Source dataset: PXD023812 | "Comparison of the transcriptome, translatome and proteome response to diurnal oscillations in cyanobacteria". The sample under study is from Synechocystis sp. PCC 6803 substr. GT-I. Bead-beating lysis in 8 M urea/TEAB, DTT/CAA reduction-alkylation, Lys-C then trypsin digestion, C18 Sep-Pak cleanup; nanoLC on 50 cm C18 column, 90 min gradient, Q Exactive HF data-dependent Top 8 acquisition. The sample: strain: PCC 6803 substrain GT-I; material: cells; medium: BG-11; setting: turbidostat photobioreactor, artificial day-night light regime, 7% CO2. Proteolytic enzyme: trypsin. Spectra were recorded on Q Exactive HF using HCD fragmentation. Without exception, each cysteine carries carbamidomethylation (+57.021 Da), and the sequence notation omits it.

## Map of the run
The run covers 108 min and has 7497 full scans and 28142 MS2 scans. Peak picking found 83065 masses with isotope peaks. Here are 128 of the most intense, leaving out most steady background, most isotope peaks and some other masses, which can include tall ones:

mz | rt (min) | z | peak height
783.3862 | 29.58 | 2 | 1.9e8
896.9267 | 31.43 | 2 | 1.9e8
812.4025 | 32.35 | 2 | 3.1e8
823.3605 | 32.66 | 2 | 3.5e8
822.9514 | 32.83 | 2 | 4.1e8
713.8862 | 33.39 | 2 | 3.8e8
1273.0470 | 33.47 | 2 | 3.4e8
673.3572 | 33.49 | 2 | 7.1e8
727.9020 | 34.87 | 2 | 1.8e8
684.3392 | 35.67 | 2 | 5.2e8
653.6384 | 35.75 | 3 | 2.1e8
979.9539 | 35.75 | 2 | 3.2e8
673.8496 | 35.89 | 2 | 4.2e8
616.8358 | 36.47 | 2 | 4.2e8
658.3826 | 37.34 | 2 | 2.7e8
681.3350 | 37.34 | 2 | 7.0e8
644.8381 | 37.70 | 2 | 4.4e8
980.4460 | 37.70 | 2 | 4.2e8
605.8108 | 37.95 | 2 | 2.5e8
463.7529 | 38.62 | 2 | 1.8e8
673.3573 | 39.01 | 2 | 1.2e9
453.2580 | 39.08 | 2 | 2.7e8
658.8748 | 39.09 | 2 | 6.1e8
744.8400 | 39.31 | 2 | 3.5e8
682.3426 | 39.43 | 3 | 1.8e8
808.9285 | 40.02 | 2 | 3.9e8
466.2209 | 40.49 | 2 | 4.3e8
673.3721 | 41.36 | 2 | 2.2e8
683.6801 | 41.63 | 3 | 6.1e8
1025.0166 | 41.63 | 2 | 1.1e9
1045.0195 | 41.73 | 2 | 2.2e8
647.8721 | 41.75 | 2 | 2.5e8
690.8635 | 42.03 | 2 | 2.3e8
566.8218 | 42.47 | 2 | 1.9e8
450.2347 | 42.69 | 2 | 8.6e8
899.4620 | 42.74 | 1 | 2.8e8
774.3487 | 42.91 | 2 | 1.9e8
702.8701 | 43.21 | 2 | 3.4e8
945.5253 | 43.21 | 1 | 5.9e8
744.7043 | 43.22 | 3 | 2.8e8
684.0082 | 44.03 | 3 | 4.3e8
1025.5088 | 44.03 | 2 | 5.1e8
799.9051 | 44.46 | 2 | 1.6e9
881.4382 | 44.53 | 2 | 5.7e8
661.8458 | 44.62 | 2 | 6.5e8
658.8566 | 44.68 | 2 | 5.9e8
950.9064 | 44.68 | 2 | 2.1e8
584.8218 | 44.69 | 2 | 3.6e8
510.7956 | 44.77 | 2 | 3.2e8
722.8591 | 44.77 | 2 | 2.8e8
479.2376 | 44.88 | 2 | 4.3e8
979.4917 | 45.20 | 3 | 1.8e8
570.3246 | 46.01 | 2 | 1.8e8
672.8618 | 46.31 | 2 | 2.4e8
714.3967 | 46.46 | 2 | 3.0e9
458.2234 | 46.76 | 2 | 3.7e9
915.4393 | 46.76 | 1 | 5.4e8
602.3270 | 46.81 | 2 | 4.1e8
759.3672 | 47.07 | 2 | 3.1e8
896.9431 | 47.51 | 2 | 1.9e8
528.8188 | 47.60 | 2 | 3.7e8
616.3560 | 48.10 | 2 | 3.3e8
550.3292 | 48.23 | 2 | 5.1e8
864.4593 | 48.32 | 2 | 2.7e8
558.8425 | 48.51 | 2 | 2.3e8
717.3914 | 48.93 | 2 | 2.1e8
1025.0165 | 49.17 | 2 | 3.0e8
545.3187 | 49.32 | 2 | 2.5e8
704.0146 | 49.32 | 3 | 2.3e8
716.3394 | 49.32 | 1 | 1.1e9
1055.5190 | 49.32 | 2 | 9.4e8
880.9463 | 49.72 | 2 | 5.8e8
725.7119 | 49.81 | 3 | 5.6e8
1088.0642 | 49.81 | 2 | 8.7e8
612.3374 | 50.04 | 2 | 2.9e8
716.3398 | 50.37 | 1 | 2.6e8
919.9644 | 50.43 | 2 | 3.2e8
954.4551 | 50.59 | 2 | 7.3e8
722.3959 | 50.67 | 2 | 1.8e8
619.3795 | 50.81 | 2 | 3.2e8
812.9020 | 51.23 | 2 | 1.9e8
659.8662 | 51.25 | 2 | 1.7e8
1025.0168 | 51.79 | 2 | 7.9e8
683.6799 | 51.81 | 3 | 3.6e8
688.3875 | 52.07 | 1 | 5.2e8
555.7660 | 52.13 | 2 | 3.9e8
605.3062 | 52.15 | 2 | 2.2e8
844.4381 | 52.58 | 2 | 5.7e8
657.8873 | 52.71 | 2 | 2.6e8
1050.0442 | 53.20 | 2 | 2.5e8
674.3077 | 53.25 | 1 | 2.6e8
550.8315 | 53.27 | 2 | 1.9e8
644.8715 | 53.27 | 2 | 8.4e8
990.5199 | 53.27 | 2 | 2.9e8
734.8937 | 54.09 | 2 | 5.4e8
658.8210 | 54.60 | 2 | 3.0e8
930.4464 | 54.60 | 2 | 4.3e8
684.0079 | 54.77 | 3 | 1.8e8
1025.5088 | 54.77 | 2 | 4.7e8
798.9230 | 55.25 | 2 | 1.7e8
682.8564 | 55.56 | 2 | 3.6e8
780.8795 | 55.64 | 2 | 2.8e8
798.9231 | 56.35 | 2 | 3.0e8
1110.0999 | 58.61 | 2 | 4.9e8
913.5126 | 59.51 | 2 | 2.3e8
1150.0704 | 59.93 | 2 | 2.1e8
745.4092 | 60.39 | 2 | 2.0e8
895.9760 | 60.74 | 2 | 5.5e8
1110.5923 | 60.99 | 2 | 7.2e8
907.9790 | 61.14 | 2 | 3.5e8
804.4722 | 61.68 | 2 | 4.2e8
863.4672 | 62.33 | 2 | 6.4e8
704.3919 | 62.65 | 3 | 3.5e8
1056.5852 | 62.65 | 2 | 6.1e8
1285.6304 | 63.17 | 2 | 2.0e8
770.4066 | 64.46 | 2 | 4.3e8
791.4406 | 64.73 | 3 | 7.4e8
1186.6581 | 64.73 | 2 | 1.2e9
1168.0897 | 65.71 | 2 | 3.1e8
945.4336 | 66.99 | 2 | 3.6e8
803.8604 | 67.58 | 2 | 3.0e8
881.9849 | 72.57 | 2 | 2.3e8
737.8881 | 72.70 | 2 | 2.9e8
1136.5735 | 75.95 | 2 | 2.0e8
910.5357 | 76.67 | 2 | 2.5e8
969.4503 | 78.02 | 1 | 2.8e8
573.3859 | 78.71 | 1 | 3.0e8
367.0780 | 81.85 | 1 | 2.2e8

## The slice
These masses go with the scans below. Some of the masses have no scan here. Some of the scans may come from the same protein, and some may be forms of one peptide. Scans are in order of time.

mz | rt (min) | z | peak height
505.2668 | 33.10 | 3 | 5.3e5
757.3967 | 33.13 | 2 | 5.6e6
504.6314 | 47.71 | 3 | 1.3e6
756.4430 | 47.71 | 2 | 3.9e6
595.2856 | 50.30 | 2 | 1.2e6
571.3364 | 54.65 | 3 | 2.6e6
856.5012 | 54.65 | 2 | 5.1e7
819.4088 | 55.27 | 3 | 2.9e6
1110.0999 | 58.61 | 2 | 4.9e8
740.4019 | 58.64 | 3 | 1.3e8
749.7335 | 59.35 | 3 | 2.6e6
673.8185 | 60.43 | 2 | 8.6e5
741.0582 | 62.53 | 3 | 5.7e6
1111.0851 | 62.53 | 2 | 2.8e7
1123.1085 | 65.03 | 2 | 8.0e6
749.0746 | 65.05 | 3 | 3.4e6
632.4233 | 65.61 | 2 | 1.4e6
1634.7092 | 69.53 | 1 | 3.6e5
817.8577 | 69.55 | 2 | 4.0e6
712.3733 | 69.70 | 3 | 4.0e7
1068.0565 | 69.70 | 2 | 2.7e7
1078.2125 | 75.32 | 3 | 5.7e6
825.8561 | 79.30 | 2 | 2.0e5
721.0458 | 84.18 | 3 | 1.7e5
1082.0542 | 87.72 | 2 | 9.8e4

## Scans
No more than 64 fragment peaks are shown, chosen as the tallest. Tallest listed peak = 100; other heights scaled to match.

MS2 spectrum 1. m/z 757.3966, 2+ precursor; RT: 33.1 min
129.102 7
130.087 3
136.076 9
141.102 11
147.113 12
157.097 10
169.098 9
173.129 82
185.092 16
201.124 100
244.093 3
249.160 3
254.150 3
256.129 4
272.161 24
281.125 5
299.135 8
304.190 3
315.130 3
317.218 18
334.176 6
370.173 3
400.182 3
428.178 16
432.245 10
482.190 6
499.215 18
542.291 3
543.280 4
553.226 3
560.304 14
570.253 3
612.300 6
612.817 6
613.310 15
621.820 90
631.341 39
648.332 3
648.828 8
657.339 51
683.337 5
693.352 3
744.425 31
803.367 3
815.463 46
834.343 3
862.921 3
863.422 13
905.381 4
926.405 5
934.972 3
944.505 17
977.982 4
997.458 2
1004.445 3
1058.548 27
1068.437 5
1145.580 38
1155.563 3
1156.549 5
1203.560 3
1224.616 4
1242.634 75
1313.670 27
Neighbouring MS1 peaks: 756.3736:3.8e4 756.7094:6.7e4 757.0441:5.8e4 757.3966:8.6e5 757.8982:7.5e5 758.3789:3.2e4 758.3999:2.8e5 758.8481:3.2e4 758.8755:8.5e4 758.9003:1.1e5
Best match: TVAPSNEALAQDGLK, probability 99%
Explained peaks:
129.10  y1-18
130.09  y1-17
141.10  int AP-28
147.11  y1
157.10  int PS-28
169.10  int AP
173.13  a2
185.09  int PS
201.12  b2
244.09  int NE
254.15  b3-18
256.13  int APS
272.16  b3
281.13  int PSN-18
299.14  int PSN
315.13  int NEA
317.22  y3
370.17  int APSN
428.18  int PSNE
432.25  y4
499.22  int PSNEA
542.29  y5-18
543.28  y5-17
560.30  y5
612.30  int PSNEAL
612.82  y12-18(2+)
613.31  y12-17(2+)
621.82  y12(2+)
631.34  y6
648.33  y13-18(2+)
648.83  y13-17(2+)
657.34  y13(2+)
744.43  y7
815.46  y8
944.51  y9
1058.55  y10
1145.58  y11
1224.62  y12-18
1242.63  y12
1313.67  y13

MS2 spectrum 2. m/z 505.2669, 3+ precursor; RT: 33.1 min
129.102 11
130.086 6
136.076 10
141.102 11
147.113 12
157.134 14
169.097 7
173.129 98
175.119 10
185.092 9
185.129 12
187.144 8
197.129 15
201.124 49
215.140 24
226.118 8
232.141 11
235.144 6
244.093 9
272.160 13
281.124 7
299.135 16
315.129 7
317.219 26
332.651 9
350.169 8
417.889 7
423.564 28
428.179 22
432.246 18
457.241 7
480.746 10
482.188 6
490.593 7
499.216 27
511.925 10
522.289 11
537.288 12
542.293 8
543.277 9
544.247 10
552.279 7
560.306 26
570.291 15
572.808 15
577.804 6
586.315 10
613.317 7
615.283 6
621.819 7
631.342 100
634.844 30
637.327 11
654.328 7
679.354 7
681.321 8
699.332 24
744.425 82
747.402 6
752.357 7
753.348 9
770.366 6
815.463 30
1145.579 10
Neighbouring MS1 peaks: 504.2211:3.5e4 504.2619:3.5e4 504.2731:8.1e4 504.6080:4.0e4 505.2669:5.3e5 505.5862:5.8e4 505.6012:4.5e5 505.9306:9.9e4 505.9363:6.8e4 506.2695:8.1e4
Same neutral mass as scan 1, in a different charge state and at about the same time. Recurring here: scan 1's y3, y4, y5, y6, y7, y8, y11 and y12(2+).
Best match: TVAPSNEALAQDGLK, probability 99%
Explained peaks:
129.10  y1-18
130.09  y1-17
141.10  int AP-28
147.11  y1
157.13  int AL-28
169.10  int AP
173.13  a2
185.09  int PS
185.13  int AL
201.12  b2
244.09  int NE
272.16  b3
281.12  int PSN-18
299.14  int PSN
315.13  int NEA
317.22  y3
428.18  int PSNE
432.25  y4
499.22  int PSNEA
542.29  y5-18
543.28  y5-17
552.28  b6-18
560.31  y5
570.29  b6
621.82  y12(2+)
631.34  y6
681.32  b7-18
699.33  b7
744.43  y7
752.36  b8-18
753.35  b8-17
770.37  b8
815.46  y8
1145.58  y11

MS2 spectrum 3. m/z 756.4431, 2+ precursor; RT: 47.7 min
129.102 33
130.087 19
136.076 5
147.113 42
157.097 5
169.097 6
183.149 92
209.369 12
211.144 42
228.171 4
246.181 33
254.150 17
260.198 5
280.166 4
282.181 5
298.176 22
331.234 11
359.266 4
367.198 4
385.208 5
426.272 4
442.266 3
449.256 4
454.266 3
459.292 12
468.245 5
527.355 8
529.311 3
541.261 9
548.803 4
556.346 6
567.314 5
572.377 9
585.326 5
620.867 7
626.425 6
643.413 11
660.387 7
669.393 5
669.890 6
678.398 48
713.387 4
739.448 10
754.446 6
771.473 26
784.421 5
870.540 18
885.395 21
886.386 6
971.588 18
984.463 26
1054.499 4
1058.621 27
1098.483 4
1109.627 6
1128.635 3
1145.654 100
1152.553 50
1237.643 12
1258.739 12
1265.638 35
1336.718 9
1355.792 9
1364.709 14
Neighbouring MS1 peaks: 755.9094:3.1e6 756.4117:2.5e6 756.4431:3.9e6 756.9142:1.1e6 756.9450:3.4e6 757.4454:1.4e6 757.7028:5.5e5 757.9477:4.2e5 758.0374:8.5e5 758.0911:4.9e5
Best match: GVPISSTVQAIQAIK, probability 99%
Explained peaks:
129.10  a2
130.09  y1-17
147.11  y1
157.10  b2
183.15  int PI-28
211.14  int PI
254.15  b3
260.20  y2
280.17  int PIS-18
298.18  int PIS
331.23  y3
385.21  int PISS
426.27  a5
442.27  y4-17
454.27  b5
459.29  y4
572.38  y5
585.33  int PISSTV
620.87  y12-18(2+)
643.41  y6
669.39  y13-18(2+)
669.89  y13-17(2+)
678.40  y13(2+)
754.45  y7-17
771.47  y7
870.54  y8
971.59  y9
1058.62  y10
1128.64  y11-17
1145.65  y11
1258.74  y12
1355.79  y13

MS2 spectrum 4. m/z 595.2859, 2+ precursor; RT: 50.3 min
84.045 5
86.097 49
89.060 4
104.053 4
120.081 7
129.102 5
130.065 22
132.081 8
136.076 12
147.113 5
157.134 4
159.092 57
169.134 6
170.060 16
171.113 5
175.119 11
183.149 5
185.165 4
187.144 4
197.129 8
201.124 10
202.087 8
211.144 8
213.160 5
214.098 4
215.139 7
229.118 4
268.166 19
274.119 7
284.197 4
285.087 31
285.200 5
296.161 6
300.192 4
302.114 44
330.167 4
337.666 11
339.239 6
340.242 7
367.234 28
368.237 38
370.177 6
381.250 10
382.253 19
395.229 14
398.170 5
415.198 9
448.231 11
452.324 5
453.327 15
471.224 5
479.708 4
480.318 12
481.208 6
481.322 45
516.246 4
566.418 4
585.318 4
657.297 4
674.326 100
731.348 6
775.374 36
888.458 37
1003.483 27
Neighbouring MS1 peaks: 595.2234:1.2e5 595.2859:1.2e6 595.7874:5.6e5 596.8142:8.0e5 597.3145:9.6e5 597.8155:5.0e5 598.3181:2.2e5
Best match: WDLTPESWR, probability 99%
Explained peaks:
84.05  imm. E-18
86.10  imm. L/I
159.09  imm. W
175.12  y1
187.14  int LT-28
197.13  int LT-18
201.12  int DL-28
215.14  int LT
229.12  int DL
274.12  a2
302.11  b2
330.17  int DLT
337.67  y5(2+)
415.20  b3
448.23  y3
516.25  b4
657.30  y5-17
674.33  y5
775.37  y6
888.46  y7
1003.48  y8

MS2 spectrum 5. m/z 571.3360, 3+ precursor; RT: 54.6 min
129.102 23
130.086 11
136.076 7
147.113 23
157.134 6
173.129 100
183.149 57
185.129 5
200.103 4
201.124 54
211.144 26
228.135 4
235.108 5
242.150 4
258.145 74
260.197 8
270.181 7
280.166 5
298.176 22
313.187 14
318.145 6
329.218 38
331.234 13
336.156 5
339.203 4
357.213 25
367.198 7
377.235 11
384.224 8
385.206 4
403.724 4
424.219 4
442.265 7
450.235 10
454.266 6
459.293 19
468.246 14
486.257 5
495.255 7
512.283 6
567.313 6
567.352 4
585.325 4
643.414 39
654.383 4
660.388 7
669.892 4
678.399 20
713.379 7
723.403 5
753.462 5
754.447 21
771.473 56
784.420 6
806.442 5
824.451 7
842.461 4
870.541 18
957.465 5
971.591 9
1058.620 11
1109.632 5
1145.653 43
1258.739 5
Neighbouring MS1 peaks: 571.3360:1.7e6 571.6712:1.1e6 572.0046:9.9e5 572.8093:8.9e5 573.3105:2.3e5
Against scan 3, this peptide measures about 200.11 Da heavier. Shared peaks include that scan's y6, y7, y8, y9, y10, y11, y12 and y13(2+). Moved by the same mass: that scan's b2 to 357.21 (b4 here), b3 to 454.27 (b5 here), b5 to 654.38 (b7 here).
Best match: SLGVPISSTVQAIQAIK, probability 99%
Explained peaks:
129.10  y1-18
130.09  y1-17
147.11  y1
157.13  int AI-28
173.13  a2
183.15  int PI-28
185.13  int AI
200.10  int QA
201.12  b2
211.14  int PI
228.14  int VQ
242.15  int IQ
258.15  b3
260.20  y2
270.18  int LGV
280.17  int PIS-18
298.18  int PIS
313.19  int QAI
329.22  a4
331.23  y3
339.20  b4-18
357.21  b4
384.22  int AIQA
385.21  int PISS
442.27  y4-17
454.27  b5
459.29  y4
486.26  int PISST
567.35  b6
585.33  int PISSTV
643.41  y6
654.38  b7
669.89  y13-17(2+)
678.40  y13(2+)
723.40  b8-18
754.45  y7-17
771.47  y7
824.45  b9-18
842.46  b9
870.54  y8
971.59  y9
1058.62  y10
1145.65  y11
1258.74  y12

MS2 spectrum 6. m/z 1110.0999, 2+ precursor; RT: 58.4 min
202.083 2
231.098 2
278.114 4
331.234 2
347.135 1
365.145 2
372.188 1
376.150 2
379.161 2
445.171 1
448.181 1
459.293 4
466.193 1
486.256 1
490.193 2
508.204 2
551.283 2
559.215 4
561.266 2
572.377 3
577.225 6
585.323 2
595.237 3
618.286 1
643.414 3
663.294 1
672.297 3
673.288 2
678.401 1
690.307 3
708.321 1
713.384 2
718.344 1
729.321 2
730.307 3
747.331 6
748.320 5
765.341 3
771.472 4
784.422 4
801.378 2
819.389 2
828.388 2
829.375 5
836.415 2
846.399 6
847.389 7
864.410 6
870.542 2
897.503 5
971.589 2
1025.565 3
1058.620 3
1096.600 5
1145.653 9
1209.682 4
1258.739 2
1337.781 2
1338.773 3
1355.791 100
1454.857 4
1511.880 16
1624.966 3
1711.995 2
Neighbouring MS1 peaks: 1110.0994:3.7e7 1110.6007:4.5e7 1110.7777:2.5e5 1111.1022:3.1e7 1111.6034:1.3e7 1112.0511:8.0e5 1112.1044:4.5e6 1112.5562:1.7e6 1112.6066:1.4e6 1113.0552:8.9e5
Compared with scan 5, this peptide measures about 507.20 Da heavier. The peaks in common include that scan's y6, y7, y8, y9, y10, y11, y12 and y13(2+). Moved by the same mass: scan 5's b2 to 708.32 (b6 here), b3 to 765.34 (b7 here), b4 to 864.41 (b8 here).
Best match: ETYNSLGVPISSTVQAIQAIK, probability 99%
Explained peaks:
202.08  int NS
231.10  b2
278.11  int YN
331.23  y3
347.14  int YNS-18
365.15  int YNS
372.19  int NSLG
376.15  b3-18
379.16  int TYN
459.29  y4
466.19  int TYNS
486.26  int PISST
490.19  b4-18
508.20  b4
572.38  y5
577.23  b5-18
585.32  int PISSTV
595.24  b5
643.41  y6
678.40  y13(2+)
690.31  b6-18
708.32  b6
747.33  b7-18
748.32  b7-17
765.34  b7
771.47  y7
836.42  a8
846.40  b8-18
847.39  b8-17
864.41  b8
870.54  y8
971.59  y9
1058.62  y10
1145.65  y11
1258.74  y12
1337.78  y13-18
1338.77  y13-17
1355.79  y13
1454.86  y14
1511.88  y15
1624.97  y16
1712.00  y17

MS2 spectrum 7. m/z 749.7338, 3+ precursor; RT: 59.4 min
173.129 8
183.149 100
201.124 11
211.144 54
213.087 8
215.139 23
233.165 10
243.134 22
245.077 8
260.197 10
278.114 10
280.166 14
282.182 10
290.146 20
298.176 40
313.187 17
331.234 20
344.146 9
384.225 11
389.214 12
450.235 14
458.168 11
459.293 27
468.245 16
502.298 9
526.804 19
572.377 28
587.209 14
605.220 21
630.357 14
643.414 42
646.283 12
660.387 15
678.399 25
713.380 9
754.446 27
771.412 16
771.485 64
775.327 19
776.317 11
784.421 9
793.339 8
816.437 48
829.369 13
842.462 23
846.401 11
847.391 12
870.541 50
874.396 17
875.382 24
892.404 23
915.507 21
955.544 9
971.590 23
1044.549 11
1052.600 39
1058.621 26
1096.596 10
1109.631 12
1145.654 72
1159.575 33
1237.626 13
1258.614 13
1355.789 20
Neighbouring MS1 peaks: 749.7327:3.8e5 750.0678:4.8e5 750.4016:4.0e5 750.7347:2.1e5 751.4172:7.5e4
Against scan 6, the neutral mass is about 27.99 Da heavier. The peaks in common include that scan's y5, y6, y8, y9, y10, y11, y13 and y13(2+). Shifted by that mass: that scan's b7 to 793.34, b8 to 892.40.
Best match: ETYNS(fo)LGVPISSTVQAIQAIK, probability 80% / none of these, probability 20%
Explained peaks:
173.13  int IS-28
183.15  int PI-28
201.12  int IS
211.14  int PI
213.09  b2-18
260.20  y2
278.11  int YN
280.17  int PIS-18
298.18  int PIS
313.19  int QAI
331.23  y3
384.23  int AIQA
459.29  y4
572.38  y5
605.22  b5-18
643.41  y6
678.40  y13(2+)
754.45  y7-17
775.33  b7-18
776.32  b7-17
793.34  b7
870.54  y8
874.40  b8-18
875.38  b8-17
892.40  b8
971.59  y9
1058.62  y10
1145.65  y11
1355.79  y13

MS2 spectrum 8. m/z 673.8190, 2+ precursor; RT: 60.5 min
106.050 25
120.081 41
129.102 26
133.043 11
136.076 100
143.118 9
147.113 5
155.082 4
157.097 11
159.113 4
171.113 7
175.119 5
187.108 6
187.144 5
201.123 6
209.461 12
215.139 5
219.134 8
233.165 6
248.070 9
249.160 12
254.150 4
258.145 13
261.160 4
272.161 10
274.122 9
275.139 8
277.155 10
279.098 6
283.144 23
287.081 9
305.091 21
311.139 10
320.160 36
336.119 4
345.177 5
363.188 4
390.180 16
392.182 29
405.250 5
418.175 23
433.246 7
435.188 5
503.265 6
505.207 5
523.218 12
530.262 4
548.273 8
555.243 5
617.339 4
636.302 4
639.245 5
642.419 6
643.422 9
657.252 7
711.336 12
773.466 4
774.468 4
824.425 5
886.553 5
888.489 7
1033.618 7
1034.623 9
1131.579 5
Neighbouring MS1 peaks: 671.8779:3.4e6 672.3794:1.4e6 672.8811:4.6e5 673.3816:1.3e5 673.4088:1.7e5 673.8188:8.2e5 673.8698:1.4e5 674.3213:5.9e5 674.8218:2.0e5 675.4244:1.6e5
Best match: GVYLDYICSGLS, probability 99%
Explained peaks:
106.05  y1
129.10  a2
133.04  imm. C(cam)
136.08  imm. Y
143.12  int GL-28
157.10  b2
171.11  int GL
201.12  y2-18
219.13  y2
248.07  int CS
249.16  int YL-28
258.15  y3-18
274.12  int IC
277.16  int YL
279.10  int DY
287.08  int CSG-18
305.09  int CSG
320.16  b3
345.18  y4-18
363.19  y4
392.18  int YLD
405.25  a4
418.18  int ICSG
433.25  b4
505.21  y5-18
523.22  y5
530.26  b5-18
548.27  b5
555.24  int YLDY
636.30  y6
711.34  b6
824.43  b7

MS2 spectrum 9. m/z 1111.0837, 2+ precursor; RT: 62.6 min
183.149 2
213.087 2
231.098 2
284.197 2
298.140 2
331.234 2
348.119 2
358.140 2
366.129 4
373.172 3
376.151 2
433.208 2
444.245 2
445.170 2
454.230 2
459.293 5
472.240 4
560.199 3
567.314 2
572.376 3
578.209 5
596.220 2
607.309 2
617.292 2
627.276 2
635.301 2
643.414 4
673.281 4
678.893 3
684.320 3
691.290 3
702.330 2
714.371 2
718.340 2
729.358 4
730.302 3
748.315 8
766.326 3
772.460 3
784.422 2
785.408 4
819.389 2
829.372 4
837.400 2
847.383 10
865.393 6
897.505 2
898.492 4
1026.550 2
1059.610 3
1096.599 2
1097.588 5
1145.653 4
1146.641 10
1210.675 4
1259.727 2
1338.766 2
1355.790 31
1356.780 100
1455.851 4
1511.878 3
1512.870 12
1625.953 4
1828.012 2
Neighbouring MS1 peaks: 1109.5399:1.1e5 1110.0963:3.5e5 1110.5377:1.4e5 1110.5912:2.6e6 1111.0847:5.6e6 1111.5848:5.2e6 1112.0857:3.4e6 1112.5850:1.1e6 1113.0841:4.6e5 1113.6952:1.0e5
Relative to scan 6, the neutral mass is about 1.97 Da heavier. The peaks in common include scan 6's b2, y3, y4, y5 and y6.
Best match: ETYN(deam)SLGVPISSTVQ(deam)AIQAIK, probability 98%
Explained peaks:
213.09  b2-18
231.10  b2
331.23  y3
348.12  int YN(deam)S-18
366.13  int YN(deam)S
373.17  int N(deam)SLG
376.15  b3-18
459.29  y4
572.38  y5
578.21  b5-18
596.22  b5
643.41  y6
678.89  y13(2+)
691.29  b6-18
748.32  b7-18
766.33  b7
772.46  y7
837.40  a8
847.38  b8-18
865.39  b8
1059.61  y10
1146.64  y11
1259.73  y12
1338.77  y13-18
1356.78  y13
1455.85  y14
1512.87  y15
1625.95  y16
1828.01  y18

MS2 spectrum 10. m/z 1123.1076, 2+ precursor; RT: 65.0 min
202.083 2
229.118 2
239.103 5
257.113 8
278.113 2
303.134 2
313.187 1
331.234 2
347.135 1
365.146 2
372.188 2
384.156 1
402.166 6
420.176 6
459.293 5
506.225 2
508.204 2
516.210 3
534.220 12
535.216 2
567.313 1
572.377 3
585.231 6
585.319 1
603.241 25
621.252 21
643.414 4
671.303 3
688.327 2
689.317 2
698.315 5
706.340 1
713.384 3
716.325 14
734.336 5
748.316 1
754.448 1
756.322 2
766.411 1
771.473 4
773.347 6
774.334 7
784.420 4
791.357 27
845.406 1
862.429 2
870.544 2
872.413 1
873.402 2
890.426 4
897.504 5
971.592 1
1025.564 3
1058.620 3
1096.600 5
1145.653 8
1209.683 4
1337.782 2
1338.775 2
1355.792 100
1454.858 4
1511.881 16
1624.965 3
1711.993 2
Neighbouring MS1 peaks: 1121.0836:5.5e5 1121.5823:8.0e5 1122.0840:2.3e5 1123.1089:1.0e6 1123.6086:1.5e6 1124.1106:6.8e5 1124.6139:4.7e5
Relative to scan 6, the neutral mass is about 26.02 Da heavier. Recurring here: that scan's y9, y10, y11, y13, y14, y15, y16 and y17. Moved by the same mass: scan 6's b2 to 257.11, b4 to 534.22, b5 to 621.25, b6 to 734.34, b7 to 791.36.
Best match: (+26)-ETYNSLGVPISSTVQAIQAIK, probability 85% / none of these, probability 15%
Explained peaks:
202.08  int NS
229.12  a2
239.10  b2-18
257.11  b2
278.11  int YN
313.19  int QAI
331.23  y3
347.14  int YNS-18
365.15  int YNS
372.19  int NSLG
402.17  b3-18
420.18  b3
459.29  y4
506.23  a4
516.21  b4-18
534.22  b4
572.38  y5
603.24  b5-18
621.25  b5
643.41  y6
706.34  a6
716.33  b6-18
734.34  b6
754.45  y7-17
771.47  y7
773.35  b7-18
774.33  b7-17
791.36  b7
862.43  a8
870.54  y8
872.41  b8-18
873.40  b8-17
890.43  b8
971.59  y9
1058.62  y10
1145.65  y11
1337.78  y13-18
1338.78  y13-17
1355.79  y13
1454.86  y14
1511.88  y15
1624.97  y16
1711.99  y17

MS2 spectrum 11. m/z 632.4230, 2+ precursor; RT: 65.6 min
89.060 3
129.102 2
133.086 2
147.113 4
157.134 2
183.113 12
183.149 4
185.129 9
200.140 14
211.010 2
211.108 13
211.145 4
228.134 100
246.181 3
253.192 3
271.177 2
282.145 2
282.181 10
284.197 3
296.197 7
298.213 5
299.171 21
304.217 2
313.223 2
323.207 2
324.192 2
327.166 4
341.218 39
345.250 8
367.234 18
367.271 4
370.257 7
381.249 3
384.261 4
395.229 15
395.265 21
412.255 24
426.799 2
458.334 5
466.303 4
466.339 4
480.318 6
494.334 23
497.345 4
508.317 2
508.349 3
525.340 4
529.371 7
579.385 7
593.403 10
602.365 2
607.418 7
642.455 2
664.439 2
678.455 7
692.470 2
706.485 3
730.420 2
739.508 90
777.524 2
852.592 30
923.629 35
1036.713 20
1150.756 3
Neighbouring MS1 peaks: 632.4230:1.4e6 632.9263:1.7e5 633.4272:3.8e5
Best match: LNLALPIALVVK, probability 99%
Explained peaks:
129.10  y1-18
147.11  y1
157.13  int LA-28
183.15  int LP-28
185.13  int LA
200.14  a2
211.11  b2-17
211.15  int LP
228.13  b2
246.18  y2
282.18  int ALP
284.20  int ALV
298.21  int LAL
299.17  int NLA
313.22  a3
323.21  b3-18
324.19  b3-17
341.22  b3
345.25  y3
370.26  y7(2+)
384.26  a4
395.23  b4-17
395.27  int LALP
412.26  b4
426.80  y8(2+)
458.33  y4
494.33  int PIALV
497.35  a5
508.32  b5-17
525.34  b5
529.37  y5
593.40  int PIALVV
642.46  y6
739.51  y7
852.59  y8
923.63  y9
1036.71  y10
1150.76  y11

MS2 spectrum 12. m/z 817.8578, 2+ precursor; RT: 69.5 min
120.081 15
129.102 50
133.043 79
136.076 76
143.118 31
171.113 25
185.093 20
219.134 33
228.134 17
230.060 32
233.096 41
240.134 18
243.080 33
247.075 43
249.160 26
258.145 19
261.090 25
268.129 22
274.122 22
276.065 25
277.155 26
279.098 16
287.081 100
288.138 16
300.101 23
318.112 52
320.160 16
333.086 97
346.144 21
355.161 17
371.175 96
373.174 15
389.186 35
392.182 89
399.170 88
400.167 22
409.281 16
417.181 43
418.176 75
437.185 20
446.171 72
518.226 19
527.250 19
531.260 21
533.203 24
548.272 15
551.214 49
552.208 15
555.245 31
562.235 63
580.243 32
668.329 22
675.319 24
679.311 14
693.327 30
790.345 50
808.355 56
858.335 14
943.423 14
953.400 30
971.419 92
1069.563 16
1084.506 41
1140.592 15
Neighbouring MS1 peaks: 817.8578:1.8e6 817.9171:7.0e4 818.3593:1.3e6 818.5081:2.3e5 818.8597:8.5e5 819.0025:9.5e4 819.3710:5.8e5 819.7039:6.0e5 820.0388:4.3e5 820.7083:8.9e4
Best match: EMGVYLDYICS(fo)GLS, probability 85% / none of these, probability 15%
Explained peaks:
133.04  imm. C(cam)
136.08  imm. Y
143.12  int GL-28
171.11  int GL
219.13  y2
233.10  a2
243.08  b2-18
249.16  int YL-28
258.15  y3-18
261.09  b2
274.12  int IC
276.07  int CS(fo)
277.16  int YL
279.10  int DY
288.14  int MGV
300.10  b3-18
318.11  b3
320.16  int GVY
333.09  int CS(fo)G
373.17  y4-18
389.19  a4
392.18  int YLD
399.17  b4-18
417.18  b4
437.19  int YIC
446.17  int ICS(fo)G
533.20  y5-18
551.21  y5
555.25  int YLDY
562.24  b5-18
580.24  b5
675.32  b6-18
693.33  b6
790.35  b7-18
808.36  b7
943.42  a8
953.40  b8-18
971.42  b8
1084.51  b9

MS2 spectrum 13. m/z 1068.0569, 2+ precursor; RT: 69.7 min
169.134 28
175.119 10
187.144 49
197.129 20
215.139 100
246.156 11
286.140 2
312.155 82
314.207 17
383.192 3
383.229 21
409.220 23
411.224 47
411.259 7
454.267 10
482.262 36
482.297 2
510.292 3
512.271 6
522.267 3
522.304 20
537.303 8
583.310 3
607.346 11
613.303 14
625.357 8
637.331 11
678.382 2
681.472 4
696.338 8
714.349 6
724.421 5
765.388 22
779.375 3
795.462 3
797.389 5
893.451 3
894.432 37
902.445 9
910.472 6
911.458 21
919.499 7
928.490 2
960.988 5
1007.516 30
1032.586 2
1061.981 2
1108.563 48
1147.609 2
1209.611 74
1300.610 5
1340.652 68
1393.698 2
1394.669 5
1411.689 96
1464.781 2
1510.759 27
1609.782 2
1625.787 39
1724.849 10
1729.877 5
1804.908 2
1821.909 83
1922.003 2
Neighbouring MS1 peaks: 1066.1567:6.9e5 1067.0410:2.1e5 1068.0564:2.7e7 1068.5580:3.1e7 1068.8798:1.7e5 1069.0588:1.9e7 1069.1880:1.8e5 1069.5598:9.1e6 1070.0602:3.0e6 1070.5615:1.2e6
Best match: TLVPVDVAMTTLEQDIYAR, probability 99%
Explained peaks:
175.12  y1
187.14  a2
197.13  b2-18
215.14  b2
246.16  y2
286.14  int DVA
312.16  int PVD
314.21  b3
409.22  y3
411.22  int VPVD
411.26  b4
482.26  int PVDVA
522.30  y4
607.35  b6-18
613.30  int PVDVAM
625.36  b6
637.33  y5
724.42  b7
765.39  y6
795.46  b8
894.43  y7
902.45  y16-18(2+)
911.46  y16(2+)
960.99  y17(2+)
1007.52  y8
1108.56  y9
1209.61  y10
1340.65  y11
1394.67  y12-17
1411.69  y12
1510.76  y13
1625.79  y14
1724.85  y15
1821.91  y16

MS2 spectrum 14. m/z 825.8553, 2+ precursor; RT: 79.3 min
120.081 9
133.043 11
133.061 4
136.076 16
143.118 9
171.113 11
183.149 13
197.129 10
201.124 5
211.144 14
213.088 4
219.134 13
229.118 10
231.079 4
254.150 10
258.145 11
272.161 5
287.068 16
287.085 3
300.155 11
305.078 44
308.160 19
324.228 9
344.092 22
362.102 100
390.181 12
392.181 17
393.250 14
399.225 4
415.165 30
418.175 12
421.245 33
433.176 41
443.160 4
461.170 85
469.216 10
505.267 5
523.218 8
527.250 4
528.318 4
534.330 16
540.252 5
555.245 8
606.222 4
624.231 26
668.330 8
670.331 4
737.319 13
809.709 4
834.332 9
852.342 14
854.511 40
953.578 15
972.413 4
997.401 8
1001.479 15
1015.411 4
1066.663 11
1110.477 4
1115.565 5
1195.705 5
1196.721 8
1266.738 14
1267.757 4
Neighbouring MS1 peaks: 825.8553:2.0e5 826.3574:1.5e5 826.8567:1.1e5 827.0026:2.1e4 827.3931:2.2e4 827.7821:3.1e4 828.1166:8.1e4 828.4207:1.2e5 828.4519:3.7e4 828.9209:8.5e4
Against scan 8, this peptide measures about 304.07 Da heavier. The peaks in common include scan 8's y2 and y5. Shifted by that mass: that scan's b2 to 461.17 (b4 here), b3 to 624.23 (b5 here), b4 to 737.32 (b6 here), b5 to 852.34 (b7 here), b6 to 1015.41 (b8 here).
Best match: (fo)-EM(ox)GVYLDYICSGLS, probability 90%
Explained peaks:
133.04  imm. C(cam)
136.08  imm. Y
143.12  int GL-28
171.11  int GL
201.12  y2-18
219.13  y2
229.12  int LD
258.15  y3-18
287.07  b2-18
305.08  b2
344.09  b3-18
362.10  b3
392.18  int YLD
418.18  int ICSG
433.18  a4
443.16  b4-18
461.17  b4
505.27  int LDYI
523.22  y5
555.25  int YLDY
606.22  b5-18
624.23  b5
737.32  b6
834.33  b7-18
852.34  b7
997.40  b8-18
1015.41  b8
1110.48  b9-18

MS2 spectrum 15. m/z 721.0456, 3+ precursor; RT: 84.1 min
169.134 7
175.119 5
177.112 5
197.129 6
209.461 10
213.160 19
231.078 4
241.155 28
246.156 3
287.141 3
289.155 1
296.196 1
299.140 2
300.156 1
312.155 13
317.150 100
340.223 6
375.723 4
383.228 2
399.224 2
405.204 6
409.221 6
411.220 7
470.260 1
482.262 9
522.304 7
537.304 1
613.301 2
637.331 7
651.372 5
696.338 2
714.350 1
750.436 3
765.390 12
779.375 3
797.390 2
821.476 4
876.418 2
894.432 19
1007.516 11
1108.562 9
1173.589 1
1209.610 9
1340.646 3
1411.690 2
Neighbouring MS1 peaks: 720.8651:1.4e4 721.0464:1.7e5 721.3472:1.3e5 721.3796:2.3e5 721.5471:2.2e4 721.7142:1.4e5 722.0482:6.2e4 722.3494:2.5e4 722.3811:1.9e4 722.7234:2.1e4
Against scan 13, this peptide measures about 26.02 Da heavier. The peaks in common include scan 13's y5, y6, y7, y8, y9, y10, y11 and y12. Shifted by that mass: scan 13's b2 to 241.16, b3 to 340.22, b6 to 651.37, b7 to 750.44, b8 to 821.48.
Best match: (+26)-TLVPVDVAMTTLEQDIYAR, probability 80% / none of these, probability 20%
Explained peaks:
169.13  int VP-28
175.12  y1
197.13  int VP
213.16  a2
241.16  b2
246.16  y2
296.20  int VPV
312.16  int PVD
340.22  b3
409.22  y3
482.26  int PVDVA
522.30  y4
613.30  int PVDVAM
637.33  y5
651.37  b6
750.44  b7
765.39  y6
821.48  b8
876.42  y7-18
894.43  y7
1007.52  y8
1108.56  y9
1209.61  y10
1340.65  y11
1411.69  y12

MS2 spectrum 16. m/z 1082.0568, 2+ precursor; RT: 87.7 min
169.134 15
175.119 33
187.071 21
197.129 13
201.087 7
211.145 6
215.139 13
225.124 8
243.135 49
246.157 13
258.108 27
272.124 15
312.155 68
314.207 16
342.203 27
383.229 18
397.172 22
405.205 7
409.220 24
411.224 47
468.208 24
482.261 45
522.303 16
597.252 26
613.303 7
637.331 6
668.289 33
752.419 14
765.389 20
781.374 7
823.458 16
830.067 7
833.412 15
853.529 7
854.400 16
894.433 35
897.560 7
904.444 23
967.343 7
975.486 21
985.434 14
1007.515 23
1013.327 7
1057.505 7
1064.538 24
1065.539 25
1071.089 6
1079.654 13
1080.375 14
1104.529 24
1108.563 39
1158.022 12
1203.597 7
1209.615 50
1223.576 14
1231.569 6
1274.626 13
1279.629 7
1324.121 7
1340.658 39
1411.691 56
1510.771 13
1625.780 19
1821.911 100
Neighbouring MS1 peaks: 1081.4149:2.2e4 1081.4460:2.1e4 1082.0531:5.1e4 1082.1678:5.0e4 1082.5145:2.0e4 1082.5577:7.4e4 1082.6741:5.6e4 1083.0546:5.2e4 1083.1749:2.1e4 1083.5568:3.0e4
Against scan 13, this peptide measures about 28.00 Da heavier. Recurring here: that scan's y8, y9, y10, y11, y12, y13, y14 and y16. Moved by the same mass: scan 13's b2 to 243.14, b3 to 342.20, b7 to 752.42, b8 to 823.46.
Best match: T(fo)LVPVDVAMTTLEQDIYAR, probability 50% / (fo)-TLVPVDVAMTTLEQDIYAR, probability 35% / none of these, probability 15%
Localization is not certain.
Explained peaks for the leading candidate:
169.13  int VP-28
175.12  y1
197.13  int VP
215.14  a2
225.12  b2-18
243.14  b2
246.16  y2
258.11  int EQ
312.16  int PVD
314.21  a3
342.20  b3
409.22  y3
411.22  int VPVD
482.26  int PVDVA
522.30  y4
613.30  int PVDVAM
637.33  y5
752.42  b7
765.39  y6
823.46  b8
894.43  y7
1007.52  y8
1108.56  y9
1209.62  y10
1340.66  y11
1411.69  y12
1510.77  y13
1625.78  y14
1821.91  y16

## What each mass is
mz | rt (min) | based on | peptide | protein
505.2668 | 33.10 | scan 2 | TVAPSNEALAQDGLK | sll1304
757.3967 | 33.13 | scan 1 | TVAPSNEALAQDGLK | sll1304
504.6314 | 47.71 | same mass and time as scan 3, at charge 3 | GVPISSTVQAIQAIK | apcB
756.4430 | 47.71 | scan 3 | GVPISSTVQAIQAIK | apcB
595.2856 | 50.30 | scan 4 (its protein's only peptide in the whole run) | WDLTPESWR | Slr2125 protein (P73992) (rests on one peptide)
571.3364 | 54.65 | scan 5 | SLGVPISSTVQAIQAIK | apcB
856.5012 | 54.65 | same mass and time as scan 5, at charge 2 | SLGVPISSTVQAIQAIK | apcB
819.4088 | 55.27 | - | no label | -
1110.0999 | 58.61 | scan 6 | ETYNSLGVPISSTVQAIQAIK | apcB
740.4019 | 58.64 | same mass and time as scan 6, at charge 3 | ETYNSLGVPISSTVQAIQAIK | apcB
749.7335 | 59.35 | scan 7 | ETYNS(fo)LGVPISSTVQAIQAIK (uncertain) | apcB, if the peptide is right
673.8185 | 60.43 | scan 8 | GVYLDYICSGLS | apcB
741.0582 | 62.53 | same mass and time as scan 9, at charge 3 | ETYN(deam)SLGVPISSTVQ(deam)AIQAIK | apcB
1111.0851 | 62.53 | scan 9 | ETYN(deam)SLGVPISSTVQ(deam)AIQAIK | apcB
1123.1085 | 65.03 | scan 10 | (+26)-ETYNSLGVPISSTVQAIQAIK | apcB
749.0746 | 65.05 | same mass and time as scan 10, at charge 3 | (+26)-ETYNSLGVPISSTVQAIQAIK | apcB
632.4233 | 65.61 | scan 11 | LNLALPIALVVK | Sll0044 protein (Q55442)
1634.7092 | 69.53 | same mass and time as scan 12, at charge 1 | EMGVYLDYICS(fo)GLS | apcB
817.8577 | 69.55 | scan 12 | EMGVYLDYICS(fo)GLS | apcB
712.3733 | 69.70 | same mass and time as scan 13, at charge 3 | TLVPVDVAMTTLEQDIYAR | rne
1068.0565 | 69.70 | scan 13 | TLVPVDVAMTTLEQDIYAR | rne
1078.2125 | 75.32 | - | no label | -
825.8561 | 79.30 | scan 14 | (fo)-EM(ox)GVYLDYICSGLS | apcB
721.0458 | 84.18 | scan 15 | (+26)-TLVPVDVAMTTLEQDIYAR (uncertain) | rne, if the peptide is right
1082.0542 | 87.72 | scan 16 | T(fo)LVPVDVAMTTLEQDIYAR (site uncertain) | rne

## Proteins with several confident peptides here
- Scans 3, 5, 6, 8, 9, 10, 12 and 14: 5 peptides of Allophycocyanin beta chain (apcB, Q01952). These scans cover residues 114-134 and 148-161 of its 161 residues. Scan 7 may belong here too.